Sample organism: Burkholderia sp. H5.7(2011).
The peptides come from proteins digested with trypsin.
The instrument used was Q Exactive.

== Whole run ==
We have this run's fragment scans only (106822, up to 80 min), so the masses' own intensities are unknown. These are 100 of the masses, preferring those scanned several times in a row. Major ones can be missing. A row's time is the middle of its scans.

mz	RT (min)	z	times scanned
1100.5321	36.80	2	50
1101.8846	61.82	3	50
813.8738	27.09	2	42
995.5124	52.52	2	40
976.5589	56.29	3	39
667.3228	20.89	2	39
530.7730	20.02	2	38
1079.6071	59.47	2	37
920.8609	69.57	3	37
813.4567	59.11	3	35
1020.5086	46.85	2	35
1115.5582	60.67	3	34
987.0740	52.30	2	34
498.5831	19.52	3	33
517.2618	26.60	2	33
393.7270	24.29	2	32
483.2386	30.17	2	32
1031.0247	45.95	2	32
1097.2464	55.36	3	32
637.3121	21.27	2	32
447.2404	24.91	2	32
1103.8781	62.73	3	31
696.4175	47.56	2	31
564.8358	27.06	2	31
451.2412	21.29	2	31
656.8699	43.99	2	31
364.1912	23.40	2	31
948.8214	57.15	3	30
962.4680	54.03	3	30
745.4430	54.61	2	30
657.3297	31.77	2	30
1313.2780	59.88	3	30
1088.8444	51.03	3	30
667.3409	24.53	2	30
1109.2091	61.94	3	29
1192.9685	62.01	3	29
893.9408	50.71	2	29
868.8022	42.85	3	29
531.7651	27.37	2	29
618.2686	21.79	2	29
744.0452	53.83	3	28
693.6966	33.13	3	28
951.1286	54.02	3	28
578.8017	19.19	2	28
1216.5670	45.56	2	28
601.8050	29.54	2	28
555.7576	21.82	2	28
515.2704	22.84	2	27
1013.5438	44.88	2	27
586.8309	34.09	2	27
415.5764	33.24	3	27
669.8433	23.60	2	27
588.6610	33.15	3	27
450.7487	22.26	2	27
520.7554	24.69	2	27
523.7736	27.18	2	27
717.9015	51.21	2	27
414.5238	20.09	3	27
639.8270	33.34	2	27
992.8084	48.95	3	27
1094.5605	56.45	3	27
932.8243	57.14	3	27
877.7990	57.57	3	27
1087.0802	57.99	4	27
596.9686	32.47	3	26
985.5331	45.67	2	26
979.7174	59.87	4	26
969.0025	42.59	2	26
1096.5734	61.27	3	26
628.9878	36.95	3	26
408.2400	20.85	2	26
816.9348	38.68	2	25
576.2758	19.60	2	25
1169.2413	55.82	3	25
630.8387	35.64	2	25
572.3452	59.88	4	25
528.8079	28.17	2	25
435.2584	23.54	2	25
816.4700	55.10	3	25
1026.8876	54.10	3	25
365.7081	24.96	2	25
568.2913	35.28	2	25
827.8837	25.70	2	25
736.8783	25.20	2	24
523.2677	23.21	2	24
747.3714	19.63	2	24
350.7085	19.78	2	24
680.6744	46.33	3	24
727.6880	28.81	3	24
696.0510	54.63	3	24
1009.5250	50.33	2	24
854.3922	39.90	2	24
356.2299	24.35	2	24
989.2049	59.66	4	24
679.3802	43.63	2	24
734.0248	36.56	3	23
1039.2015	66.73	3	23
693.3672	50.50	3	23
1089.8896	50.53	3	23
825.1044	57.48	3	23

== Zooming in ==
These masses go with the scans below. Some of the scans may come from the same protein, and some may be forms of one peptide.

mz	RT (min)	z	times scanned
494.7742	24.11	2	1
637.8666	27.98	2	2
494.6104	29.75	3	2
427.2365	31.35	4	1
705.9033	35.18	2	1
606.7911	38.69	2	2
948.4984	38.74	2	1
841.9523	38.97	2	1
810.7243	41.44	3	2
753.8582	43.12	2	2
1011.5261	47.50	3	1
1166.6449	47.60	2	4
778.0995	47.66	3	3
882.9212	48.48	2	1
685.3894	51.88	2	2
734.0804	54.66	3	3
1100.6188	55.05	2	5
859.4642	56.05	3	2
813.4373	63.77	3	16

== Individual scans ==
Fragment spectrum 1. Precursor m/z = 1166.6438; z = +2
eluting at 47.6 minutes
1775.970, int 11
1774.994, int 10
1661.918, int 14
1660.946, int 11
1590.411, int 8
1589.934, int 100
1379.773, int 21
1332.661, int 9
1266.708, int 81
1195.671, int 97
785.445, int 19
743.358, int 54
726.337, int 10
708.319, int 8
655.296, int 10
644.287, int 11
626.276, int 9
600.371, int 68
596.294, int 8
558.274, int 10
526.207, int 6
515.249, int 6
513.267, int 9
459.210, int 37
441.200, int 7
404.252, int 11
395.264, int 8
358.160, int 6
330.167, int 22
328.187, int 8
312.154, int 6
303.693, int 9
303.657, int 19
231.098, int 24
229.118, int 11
Candidate: no confident match

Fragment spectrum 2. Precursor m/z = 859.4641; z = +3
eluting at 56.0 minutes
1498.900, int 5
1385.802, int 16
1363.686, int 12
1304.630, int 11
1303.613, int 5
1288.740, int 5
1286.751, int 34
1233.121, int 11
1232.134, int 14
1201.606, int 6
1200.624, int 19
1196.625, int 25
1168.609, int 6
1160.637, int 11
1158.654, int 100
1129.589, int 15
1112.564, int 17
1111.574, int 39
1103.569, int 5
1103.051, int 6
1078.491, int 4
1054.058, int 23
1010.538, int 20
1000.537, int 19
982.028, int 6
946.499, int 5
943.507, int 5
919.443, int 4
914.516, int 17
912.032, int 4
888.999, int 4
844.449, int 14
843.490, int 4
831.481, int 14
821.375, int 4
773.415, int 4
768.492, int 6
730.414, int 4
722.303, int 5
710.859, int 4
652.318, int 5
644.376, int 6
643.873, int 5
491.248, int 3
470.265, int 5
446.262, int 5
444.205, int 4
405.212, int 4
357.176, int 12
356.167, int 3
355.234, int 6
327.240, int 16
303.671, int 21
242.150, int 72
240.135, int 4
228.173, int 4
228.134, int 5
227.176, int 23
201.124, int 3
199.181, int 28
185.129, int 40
Candidate: IAGLDSGADDYLVKPFALEELLAR
Certainty: 0.99
Competing matches: none in contention
Identified fragments: 1158.654: y10 | 242.150: b3 | 185.129: b2 | 1111.574: y20 2+ | 1286.751: y11 | 199.181: int LL-CO | 1196.625: y22 2+ | 1054.058: y19 2+ | 227.176: int LL | 1010.538: y18 2+ | 914.516: y8 | 1385.802: y12 | 327.240: a4 | 1232.134: y23 2+ | 831.481: y14 2+ | 357.176: int AGLD | 982.028: y17 2+ | 355.234: b4 | 1201.606: b23 2+ | 1103.051: y20-NH3 2+ | 644.376: y11 2+ iso1 | 1498.900: y13 | 643.873: y11 2+ | 946.499: y16 2+ | 470.265: b5 | 888.999: y15 2+ | 730.414: y6 | 843.490: y7 | 491.248: int DYLV

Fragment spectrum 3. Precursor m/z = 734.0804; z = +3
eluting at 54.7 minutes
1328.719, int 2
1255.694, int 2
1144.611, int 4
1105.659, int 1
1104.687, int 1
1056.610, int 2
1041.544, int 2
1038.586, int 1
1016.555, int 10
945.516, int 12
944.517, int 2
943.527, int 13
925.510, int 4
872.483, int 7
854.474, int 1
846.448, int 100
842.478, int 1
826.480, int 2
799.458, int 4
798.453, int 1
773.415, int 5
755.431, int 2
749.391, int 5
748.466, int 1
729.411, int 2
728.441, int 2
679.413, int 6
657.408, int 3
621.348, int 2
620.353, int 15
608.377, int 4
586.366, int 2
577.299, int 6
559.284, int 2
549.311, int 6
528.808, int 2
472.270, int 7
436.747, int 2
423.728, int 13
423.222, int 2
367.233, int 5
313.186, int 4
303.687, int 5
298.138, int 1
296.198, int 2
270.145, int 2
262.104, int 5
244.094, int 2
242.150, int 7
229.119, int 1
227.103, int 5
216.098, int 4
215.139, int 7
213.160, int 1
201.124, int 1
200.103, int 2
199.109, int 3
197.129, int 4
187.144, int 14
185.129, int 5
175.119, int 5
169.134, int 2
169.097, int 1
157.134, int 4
Candidate: TLSQFPVVALQAVPEAGIFGR
Certainty: 0.99
Competing matches: none in contention
Identified fragments: 846.448: y8 | 620.353: y6 | 187.144: a2 | 423.728: y8 2+ | 943.527: b9 | 945.516: y9 | 1016.555: y10 | 242.150: int LQ | 872.483: b8 | 215.139: b2 | 549.311: y5 | 577.299: b5 | 749.391: y7 | 175.119: y1 | 227.103: int PE | 367.233: int PVVA | 185.129: int AL | 773.415: b7 | 1144.611: y11 | 197.129: b2-H2O | 925.510: b9-H2O | 608.377: int PVVALQ | 313.186: int ALQ | 157.134: int AL-CO | 216.098: int SQ | 199.109: int PE-CO | 200.103: int QA | 755.431: y15-NH3 2+ | 559.284: b5-H2O | 296.198: int PVV | 1328.719: y13 | 1255.694: b12 | 1056.610: b10 | 201.124: int LS | 298.138: int PEA | 854.474: b8-H2O

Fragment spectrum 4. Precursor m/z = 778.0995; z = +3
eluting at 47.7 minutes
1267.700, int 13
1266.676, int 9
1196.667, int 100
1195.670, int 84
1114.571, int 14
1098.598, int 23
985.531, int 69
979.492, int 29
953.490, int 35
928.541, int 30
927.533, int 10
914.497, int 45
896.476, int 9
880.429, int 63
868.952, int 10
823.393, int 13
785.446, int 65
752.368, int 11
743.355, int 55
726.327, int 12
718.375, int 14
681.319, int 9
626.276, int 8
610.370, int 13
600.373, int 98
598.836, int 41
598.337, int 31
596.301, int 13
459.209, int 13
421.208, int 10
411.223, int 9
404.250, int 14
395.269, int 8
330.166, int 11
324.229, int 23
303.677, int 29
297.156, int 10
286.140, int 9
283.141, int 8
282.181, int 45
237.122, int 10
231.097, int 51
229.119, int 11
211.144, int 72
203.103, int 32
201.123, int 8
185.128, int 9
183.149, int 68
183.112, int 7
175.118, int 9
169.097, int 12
Candidate: unidentified

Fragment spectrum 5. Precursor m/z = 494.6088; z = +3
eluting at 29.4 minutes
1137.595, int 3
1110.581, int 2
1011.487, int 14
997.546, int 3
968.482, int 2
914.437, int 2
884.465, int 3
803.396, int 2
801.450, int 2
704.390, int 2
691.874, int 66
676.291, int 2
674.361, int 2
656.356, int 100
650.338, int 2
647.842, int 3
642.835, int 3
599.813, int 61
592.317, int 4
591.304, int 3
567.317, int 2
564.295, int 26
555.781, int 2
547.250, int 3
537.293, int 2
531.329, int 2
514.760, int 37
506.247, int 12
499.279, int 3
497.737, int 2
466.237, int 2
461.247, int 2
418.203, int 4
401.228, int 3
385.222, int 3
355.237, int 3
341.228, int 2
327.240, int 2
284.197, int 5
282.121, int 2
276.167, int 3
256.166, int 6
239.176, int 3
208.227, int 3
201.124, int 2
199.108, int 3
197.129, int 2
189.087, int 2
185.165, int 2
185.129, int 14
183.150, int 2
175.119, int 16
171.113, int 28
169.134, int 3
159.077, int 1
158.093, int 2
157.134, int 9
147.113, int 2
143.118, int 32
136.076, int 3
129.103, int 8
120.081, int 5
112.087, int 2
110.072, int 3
Candidate: VALAVPVREENER
Certainty: 0.99
Competing matches: none in contention
Identified fragments: 656.356: y11 2+ | 691.874: y12 2+ | 599.813: y10 2+ | 514.760: y8 2+ | 143.118: a2 | 171.113: b2 | 564.295: y9 2+ | 175.119: y1 | 185.129: int AL | 1011.487: y8-NH3 | 506.247: y8-NH3 2+ | 157.134: int AL-CO | 256.166: int ALA | 284.197: b3 | 418.203: y3 | 385.222: int VRE | 547.250: y4 | 355.237: b4 | 591.304: y10-NH3 2+ | 647.842: y11-NH3 2+ | 169.134: int VP-CO | 327.240: a4 | 197.129: int VP | 466.237: y7 2+ | 158.093: y1-NH3 | 676.291: y5 | 555.781: y9-NH3 2+ | 112.087: immonium R-NH3 | 914.437: y7-NH3

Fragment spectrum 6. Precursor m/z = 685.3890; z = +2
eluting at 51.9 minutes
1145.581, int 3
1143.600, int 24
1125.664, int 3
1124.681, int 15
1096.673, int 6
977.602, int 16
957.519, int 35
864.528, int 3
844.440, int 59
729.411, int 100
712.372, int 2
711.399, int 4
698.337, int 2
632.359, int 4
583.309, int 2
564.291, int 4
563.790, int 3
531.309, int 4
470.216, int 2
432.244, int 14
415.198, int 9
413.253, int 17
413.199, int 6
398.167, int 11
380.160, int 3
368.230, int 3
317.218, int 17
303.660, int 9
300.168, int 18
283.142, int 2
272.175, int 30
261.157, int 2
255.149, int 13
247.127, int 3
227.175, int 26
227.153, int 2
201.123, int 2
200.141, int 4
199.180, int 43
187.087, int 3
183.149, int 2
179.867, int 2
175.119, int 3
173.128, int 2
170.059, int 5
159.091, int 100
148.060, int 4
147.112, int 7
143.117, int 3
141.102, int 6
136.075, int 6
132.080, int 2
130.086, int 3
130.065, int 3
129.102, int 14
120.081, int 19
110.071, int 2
Candidate: LLWLDPTVDGLK
Certainty: 0.99
Competing matches: none in contention
Identified fragments: 159.091: immonium W | 729.411: y7 | 844.440: y8 | 199.180: a2 | 957.519: y9 | 272.175: int LW-CO | 227.175: b2 | 1143.600: y10 | 300.168: int LW | 413.253: b3 | 317.218: y3 | 129.102: y1-H2O | 432.244: y4 | 415.198: int WLD | 147.112: y1 | 413.199: int DPTV | 531.309: y5 | 632.359: y6 | 711.399: y7-H2O | 564.291: y10-NH3 2+ iso1 | 130.086: y1-NH3 | 563.790: y10-NH3 2+ | 583.309: int PTVDGL | 173.128: int TV-CO | 201.123: int TV

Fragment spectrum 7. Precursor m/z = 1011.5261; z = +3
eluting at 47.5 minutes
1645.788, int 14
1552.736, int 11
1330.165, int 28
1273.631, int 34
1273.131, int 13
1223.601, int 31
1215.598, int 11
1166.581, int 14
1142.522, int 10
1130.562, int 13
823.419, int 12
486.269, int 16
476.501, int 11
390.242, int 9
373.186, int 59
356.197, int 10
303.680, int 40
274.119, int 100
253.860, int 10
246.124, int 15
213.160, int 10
Candidate: SWVLVDATSNTVLASGNADERVEPASLTK isolated at M+2
Certainty: 0.60
Competing matches: none in contention
Identified fragments: 274.119: b2 | 373.186: b3 | 1273.631: b12 | 1223.601: y24 2+ | 486.269: b4 | 246.124: a2 | 1273.131: y25 2+ | 1130.562: y22 2+ | 213.160: int VL

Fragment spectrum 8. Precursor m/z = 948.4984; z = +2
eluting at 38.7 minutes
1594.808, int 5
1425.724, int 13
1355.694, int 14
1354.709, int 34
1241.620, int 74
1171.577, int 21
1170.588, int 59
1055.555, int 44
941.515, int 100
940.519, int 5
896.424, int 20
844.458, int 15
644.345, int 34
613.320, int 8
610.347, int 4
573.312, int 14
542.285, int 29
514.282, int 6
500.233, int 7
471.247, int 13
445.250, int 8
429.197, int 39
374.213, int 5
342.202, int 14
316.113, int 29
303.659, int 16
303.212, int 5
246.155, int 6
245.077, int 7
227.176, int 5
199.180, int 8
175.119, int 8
Candidate: LIDEALADNPSIAQAQAR
Certainty: 0.99
Competing matches: none in contention
Identified fragments: 941.515: y9 | 1241.620: y12 | 1170.588: y11 | 1055.555: y10 | 429.197: int IDEA | 644.345: y6 | 1354.709: y13 | 316.113: int DEA | 542.285: b5 | 844.458: y8 | 573.312: y5 | 342.202: b3 | 1425.724: y14 | 471.247: b4 | 445.250: y4 | 175.119: y1 | 199.180: a2 | 245.077: int DE | 246.155: y2 | 514.282: a5 | 227.176: b2 | 374.213: y3

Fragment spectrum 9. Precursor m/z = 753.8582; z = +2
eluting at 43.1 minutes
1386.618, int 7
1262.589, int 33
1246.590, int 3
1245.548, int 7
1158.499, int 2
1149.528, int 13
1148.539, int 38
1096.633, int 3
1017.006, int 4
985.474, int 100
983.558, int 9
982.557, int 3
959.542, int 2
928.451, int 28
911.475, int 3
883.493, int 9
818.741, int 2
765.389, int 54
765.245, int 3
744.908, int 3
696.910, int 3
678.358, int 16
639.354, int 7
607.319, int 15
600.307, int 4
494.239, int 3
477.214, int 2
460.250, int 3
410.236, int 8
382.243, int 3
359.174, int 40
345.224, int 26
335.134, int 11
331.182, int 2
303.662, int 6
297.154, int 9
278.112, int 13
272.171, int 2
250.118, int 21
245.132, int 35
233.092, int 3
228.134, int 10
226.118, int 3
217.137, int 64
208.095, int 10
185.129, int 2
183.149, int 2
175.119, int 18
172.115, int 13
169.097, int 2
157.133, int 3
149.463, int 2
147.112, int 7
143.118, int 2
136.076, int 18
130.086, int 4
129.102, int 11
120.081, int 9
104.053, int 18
Candidate: MLNYGYSAFDAVR
Certainty: 0.99
Competing matches: none in contention
Identified fragments: 985.474: y9 | 217.137: a2 | 765.389: y7 | 359.174: b3 | 1148.539: y10 | 245.132: b2 | 1262.589: y11 | 928.451: y8 | 345.224: y3 | 250.118: int NY-CO | 104.053: immonium M | 136.076: immonium Y | 175.119: y1 | 678.358: y6 | 607.319: y5 | 278.112: int NY | 335.134: int NYG | 228.134: int LN | 120.081: immonium F | 1245.548: y11-NH3 | 460.250: y4 | 331.182: a3

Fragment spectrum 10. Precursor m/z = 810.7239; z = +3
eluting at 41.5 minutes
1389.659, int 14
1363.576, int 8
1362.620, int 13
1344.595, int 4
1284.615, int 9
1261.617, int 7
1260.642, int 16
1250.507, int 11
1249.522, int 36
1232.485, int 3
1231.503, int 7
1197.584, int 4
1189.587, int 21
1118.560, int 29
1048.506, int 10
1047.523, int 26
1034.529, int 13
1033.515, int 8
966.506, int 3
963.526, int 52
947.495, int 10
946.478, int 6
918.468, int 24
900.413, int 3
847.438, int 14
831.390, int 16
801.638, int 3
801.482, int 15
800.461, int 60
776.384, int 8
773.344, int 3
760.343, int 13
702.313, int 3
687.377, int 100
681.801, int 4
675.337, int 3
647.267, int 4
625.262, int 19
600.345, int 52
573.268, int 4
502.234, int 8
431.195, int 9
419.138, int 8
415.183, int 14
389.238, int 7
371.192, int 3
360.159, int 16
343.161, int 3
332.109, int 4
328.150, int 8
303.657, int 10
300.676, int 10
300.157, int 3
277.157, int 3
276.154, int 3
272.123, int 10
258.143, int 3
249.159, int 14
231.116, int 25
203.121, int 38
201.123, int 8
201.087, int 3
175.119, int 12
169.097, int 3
Candidate: unidentified

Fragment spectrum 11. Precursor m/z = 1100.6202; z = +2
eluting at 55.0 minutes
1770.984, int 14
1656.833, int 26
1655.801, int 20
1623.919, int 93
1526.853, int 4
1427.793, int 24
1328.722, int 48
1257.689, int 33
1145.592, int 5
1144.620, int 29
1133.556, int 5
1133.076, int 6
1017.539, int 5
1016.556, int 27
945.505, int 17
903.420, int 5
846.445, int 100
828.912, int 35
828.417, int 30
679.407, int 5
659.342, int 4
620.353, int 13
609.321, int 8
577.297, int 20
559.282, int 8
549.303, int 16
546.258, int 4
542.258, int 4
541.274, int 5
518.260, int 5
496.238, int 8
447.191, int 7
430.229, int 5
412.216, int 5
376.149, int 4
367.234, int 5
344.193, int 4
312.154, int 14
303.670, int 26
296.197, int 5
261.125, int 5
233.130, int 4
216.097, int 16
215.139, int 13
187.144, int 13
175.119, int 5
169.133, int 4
Same neutral mass as scan 3, in a different charge state and at about the same time. Recurring here: that scan's b5, y1, y6, y8, y9, y10, y11 and y13.
Candidate: TLSQFPVVALQAVPEAGIFGR
Certainty: 0.90
Competing matches: none in contention
Identified fragments: 846.445: y8 | 1623.919: y16 | 1328.722: y13 | 1257.689: y12 | 1144.620: y11 | 1016.556: y10 | 1427.793: y14 | 577.297: b5 | 945.505: y9 | 216.097: int SQ | 549.303: a5 | 1770.984: y17 | 215.139: b2 | 187.144: a2 | 620.353: y6 | 559.282: b5-H2O | 430.229: b4 | 367.234: int PVVA | 296.197: int PVV | 412.216: b4-H2O | 175.119: y1 | 344.193: int FPV | 1526.853: y15

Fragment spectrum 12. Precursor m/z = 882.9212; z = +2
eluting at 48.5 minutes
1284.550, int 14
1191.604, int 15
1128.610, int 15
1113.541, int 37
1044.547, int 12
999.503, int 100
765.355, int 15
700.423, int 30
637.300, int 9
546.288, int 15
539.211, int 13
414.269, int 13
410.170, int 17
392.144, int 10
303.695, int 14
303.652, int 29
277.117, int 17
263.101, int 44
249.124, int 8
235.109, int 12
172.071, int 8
Candidate: FDFELNPNLEDAVNK
Certainty: 0.90
Competing matches: none in contention
Identified fragments: 999.503: y9 | 263.101: b2 | 1113.541: y10 | 410.170: b3 | 277.117: int FE | 546.288: y5 | 539.211: b4 | 235.109: a2 | 392.144: int DFE | 249.124: int FE-CO

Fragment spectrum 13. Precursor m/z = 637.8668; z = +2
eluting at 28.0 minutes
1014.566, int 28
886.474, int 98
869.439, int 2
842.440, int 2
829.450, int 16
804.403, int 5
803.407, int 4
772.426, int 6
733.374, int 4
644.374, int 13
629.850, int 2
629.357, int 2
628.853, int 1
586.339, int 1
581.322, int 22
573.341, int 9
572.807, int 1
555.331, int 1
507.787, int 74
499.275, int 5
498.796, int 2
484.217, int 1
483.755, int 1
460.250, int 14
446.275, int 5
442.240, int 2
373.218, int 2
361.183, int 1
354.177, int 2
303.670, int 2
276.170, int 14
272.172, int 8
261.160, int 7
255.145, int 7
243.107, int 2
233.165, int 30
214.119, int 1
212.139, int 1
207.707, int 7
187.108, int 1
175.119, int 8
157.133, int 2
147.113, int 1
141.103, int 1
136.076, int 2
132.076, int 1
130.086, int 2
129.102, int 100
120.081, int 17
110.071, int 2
Candidate: LFKGGQAISTPR
Certainty: 0.99
Competing matches: none in contention
Identified fragments: 886.474: y9 | 507.787: y10 2+ | 233.165: a2 | 1014.566: y10 | 581.322: y11 2+ | 120.081: immonium F | 829.450: y8 | 460.250: y4 | 276.170: int FK | 644.374: y6 | 573.341: y5 | 175.119: y1 | 272.172: y2 | 255.145: y2-NH3 | 261.160: b2 | 772.426: y7 | 499.275: y10-NH3 2+ | 446.275: b4 | 373.218: y3 | 869.439: y9-NH3 | 629.357: precursor-H2O 2+ iso1 | 442.240: y4-H2O | 243.107: int GGQ | 628.853: precursor-H2O 2+ | 572.807: y11-NH3 2+

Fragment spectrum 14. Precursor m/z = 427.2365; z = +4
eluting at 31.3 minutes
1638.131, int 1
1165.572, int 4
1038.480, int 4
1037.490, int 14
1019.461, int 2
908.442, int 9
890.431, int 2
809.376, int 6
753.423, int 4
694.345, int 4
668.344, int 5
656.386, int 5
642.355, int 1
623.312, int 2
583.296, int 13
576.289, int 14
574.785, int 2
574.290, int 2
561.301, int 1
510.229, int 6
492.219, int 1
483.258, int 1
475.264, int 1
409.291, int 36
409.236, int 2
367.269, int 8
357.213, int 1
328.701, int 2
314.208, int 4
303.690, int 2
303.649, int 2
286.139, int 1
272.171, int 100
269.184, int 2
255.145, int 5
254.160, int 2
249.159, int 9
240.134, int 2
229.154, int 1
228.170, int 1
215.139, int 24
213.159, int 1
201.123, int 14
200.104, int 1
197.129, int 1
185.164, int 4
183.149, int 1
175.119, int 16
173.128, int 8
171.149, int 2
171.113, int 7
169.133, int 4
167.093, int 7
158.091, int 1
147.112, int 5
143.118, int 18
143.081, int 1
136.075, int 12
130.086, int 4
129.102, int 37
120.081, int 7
Candidate: not identified

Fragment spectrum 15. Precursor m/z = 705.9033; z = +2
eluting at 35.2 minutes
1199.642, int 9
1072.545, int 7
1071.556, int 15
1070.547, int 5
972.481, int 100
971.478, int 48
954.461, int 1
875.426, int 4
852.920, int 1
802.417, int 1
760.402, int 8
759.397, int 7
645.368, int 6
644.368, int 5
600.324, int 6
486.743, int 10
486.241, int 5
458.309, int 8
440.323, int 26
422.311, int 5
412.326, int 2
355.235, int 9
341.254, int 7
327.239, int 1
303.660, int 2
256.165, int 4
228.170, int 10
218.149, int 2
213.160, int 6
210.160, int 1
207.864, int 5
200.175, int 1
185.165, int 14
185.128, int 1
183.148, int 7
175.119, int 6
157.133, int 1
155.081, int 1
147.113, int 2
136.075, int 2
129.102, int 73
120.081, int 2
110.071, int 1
Candidate: IVKVPDDADAVLR
Certainty: 0.99
Competing matches: none in contention
Identified fragments: 971.478: y9 | 440.323: b4 | 185.165: a2 | 458.309: y4 | 341.254: b3 | 759.397: y7 | 213.160: b2 | 175.119: y1 | 644.368: y6 | 422.311: b4-H2O | 486.241: y9 2+ | 1070.547: y10 | 412.326: a4 | 327.239: int VKV | 954.461: y9-NH3

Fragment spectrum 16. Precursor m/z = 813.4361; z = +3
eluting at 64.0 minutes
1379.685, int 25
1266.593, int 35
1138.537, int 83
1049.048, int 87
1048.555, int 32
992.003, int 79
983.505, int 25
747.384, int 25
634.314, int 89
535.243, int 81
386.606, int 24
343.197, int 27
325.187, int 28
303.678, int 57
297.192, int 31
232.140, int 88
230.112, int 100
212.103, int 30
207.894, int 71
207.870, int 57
Candidate: not identified

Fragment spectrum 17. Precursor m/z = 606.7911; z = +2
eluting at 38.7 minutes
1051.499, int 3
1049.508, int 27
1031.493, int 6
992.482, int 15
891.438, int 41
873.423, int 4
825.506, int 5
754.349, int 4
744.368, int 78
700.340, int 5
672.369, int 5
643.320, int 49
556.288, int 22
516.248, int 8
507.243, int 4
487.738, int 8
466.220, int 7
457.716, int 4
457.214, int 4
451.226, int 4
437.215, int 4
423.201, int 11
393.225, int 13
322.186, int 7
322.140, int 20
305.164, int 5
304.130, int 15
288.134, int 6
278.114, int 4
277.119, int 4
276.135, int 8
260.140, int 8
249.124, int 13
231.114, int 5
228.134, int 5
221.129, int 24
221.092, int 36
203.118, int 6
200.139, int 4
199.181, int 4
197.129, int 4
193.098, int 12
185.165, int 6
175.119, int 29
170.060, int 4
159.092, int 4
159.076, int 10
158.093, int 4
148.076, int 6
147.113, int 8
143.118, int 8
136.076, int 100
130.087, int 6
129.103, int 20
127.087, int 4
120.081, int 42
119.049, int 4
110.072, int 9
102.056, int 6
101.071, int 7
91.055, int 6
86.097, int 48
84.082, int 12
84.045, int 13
Candidate: YGTFTSYAFR
Certainty: 0.99
Competing matches: none in contention
Identified fragments: 136.076: immonium Y | 744.368: y6 | 643.320: y5 | 120.081: immonium F | 891.438: y7 | 221.092: b2 | 175.119: y1 | 1049.508: y9 | 221.129: int TF-CO | 556.288: y4 | 322.140: b3 | 304.130: b3-H2O | 992.482: y8 | 249.124: int TF | 393.225: y3 | 193.098: a2 | 159.076: int GT | 516.248: y9-H2O 2+ | 487.738: y8-H2O 2+ | 322.186: y2 | 1031.493: y9-H2O | 305.164: y2-NH3 | 231.114: int TF-H2O | 437.215: y7-H2O 2+ | 158.093: y1-NH3 | 873.423: y7-H2O

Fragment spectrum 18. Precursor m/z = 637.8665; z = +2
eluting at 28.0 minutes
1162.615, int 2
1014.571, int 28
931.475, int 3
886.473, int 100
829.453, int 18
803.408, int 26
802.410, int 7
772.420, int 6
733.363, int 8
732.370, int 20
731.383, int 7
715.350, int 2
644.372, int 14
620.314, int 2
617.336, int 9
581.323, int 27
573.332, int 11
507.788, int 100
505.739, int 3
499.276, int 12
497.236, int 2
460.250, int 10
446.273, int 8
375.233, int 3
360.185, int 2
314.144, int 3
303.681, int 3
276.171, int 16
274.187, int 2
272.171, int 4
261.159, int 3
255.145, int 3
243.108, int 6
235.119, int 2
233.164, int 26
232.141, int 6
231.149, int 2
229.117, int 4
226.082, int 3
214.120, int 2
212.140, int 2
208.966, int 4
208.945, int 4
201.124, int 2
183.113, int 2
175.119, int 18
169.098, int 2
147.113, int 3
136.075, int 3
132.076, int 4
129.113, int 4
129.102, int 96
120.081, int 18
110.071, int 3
The same precursor as scan 13 and at about the same time. The peaks in common include that scan's y4, y5, y6, y8, y9, y10, y10 2+ and y11 2+.
Candidate: LFKGGQAISTPR
Certainty: 0.99
Competing matches: none in contention
Identified fragments: 507.788: y10 2+ | 886.473: y9 | 1014.571: y10 | 581.323: y11 2+ | 233.164: a2 | 175.119: y1 | 120.081: immonium F | 829.453: y8 | 276.171: int FK | 644.372: y6 | 499.276: y10-NH3 2+ | 573.332: y5 | 460.250: y4 | 446.273: b4 | 243.108: int GGQ | 129.113: immonium R | 272.171: y2 | 261.159: b2 | 255.145: y2-NH3 | 314.144: int GGQA | 201.124: int IS | 183.113: int IS-H2O

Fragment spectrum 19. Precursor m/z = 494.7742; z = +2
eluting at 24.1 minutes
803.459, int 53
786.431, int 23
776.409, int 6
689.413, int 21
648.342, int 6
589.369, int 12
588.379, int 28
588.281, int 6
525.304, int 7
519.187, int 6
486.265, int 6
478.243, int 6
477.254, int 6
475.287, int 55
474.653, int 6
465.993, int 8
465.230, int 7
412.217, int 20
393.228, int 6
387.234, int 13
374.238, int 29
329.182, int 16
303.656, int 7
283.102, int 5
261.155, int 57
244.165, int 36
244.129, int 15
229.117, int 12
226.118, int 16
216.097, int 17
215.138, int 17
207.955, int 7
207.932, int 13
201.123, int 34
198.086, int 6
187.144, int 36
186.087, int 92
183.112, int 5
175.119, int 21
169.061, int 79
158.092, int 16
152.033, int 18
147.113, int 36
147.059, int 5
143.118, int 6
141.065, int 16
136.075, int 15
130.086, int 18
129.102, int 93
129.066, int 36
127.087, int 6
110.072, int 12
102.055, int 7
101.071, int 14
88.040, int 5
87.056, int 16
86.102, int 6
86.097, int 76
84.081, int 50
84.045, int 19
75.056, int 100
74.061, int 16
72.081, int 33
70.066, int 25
Candidate: GQNTLTLNK
Certainty: 0.99
Competing matches: none in contention
Identified fragments: 129.102: y1-H2O | 186.087: b2 | 169.061: b2-NH3 | 86.097: immonium L/I | 261.155: y2 | 475.287: y4 | 803.459: y7 | 84.081: immonium K-NH3 | 147.113: y1 | 187.144: int TL-CO | 374.238: y3 | 786.431: y7-NH3 | 689.413: y6 | 84.045: immonium Q-NH3 | 130.086: y1-NH3 | 216.097: int NT | 215.138: int TL | 158.092: a2 | 74.061: immonium T | 87.056: immonium N | 329.182: int NTL | 244.129: y2-NH3 | 101.071: immonium Q | 393.228: y7-H2O 2+ | 486.265: precursor-NH3 2+ | 198.086: int NT-H2O | 283.102: b3-NH3

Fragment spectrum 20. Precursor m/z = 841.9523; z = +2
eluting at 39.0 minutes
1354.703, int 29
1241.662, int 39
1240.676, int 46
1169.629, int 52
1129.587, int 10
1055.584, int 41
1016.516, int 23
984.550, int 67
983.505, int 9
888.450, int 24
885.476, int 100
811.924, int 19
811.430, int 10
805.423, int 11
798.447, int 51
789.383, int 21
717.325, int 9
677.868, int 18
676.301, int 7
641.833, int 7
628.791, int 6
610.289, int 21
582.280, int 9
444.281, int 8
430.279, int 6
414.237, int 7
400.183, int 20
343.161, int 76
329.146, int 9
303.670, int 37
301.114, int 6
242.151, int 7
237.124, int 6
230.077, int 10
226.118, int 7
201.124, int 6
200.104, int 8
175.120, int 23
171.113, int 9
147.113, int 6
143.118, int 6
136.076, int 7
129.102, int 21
Candidate: AGLSPQLQVLNADSNR
Certainty: 0.90
Competing matches: none in contention
Identified fragments: 1354.703: y12 | 888.450: y8 | 175.120: y1 | 1016.516: y9 | 789.383: y7 | 677.868: y12 2+ | 1129.587: y10 | 242.151: b3 | 676.301: y6

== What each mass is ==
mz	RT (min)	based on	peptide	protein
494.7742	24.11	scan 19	GQNTLTLNK	a variant or close relative of lptE
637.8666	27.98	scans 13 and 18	LFKGGQAISTPR	serine-type D-Ala-D-Ala carboxypeptidase (A0A107ERX0)
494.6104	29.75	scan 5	VALAVPVREENER	ribA
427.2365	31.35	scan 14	not assigned	-
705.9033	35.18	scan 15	IVKVPDDADAVLR	lptE
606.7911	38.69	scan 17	YGTFTSYAFR	ribA
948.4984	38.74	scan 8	LIDEALADNPSIAQAQAR	MarR family transcriptional regulator (A0AB73FT40)
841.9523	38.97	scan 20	AGLSPQLQVLNADSNR	MarR family transcriptional regulator (A0AB73FT40)
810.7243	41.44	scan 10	not assigned	-
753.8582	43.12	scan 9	MLNYGYSAFDAVR	serine-type D-Ala-D-Ala carboxypeptidase (A0A107ERX0)
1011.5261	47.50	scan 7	SWVLVDATSNTVLASGNADERVEPASLTK isolated at M+2 (uncertain)	serine-type D-Ala-D-Ala carboxypeptidase (A0A107ERX0), if the peptide is right
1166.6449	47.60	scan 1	not assigned	-
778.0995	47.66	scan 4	not assigned	-
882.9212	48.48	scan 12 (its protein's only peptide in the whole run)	FDFELNPNLEDAVNK	DUF4390 domain-containing protein (A0A0J5X9Y4) (rests on one peptide)
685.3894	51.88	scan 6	LLWLDPTVDGLK	serine-type D-Ala-D-Ala carboxypeptidase (A0A107ERX0)
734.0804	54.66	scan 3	TLSQFPVVALQAVPEAGIFGR	serine-type D-Ala-D-Ala carboxypeptidase (A0A107ERX0)
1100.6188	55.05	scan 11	TLSQFPVVALQAVPEAGIFGR	serine-type D-Ala-D-Ala carboxypeptidase (A0A107ERX0)
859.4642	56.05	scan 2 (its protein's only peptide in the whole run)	IAGLDSGADDYLVKPFALEELLAR	Two-component system response regulator (A0AAW3NI94) (rests on one peptide)
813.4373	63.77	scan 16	not assigned	-

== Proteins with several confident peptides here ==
- Scans 3, 6, 9, 11, 13 and 18: 4 peptides of serine-type D-Ala-D-Ala carboxypeptidase (BW685_24140, A0A107ERX0, Burkholderia ubonensis). These scans cover residues 261-272, 321-345 and 405-425 of its 438 residues. Scan 7 may belong here too.
- Scans 5 and 17: 2 peptides of GTP cyclohydrolase-2 (ribA, A0AA88YYK7, Burkholderia cepacia). These scans cover residues 32-41 and 187-199 of its 216 residues.
- Scans 8 and 20: 2 peptides of MarR family transcriptional regulator (WJ53_21210, A0AB73FT40, Burkholderia ubonensis). These scans cover residues 77-94 and 433-448 of its 504 residues.
- Scans 15 and 19: 2 peptides of LPS-assembly lipoprotein LptE (lptE, A0ABD6PX31, Burkholderia ubonensis) or of its close relatives.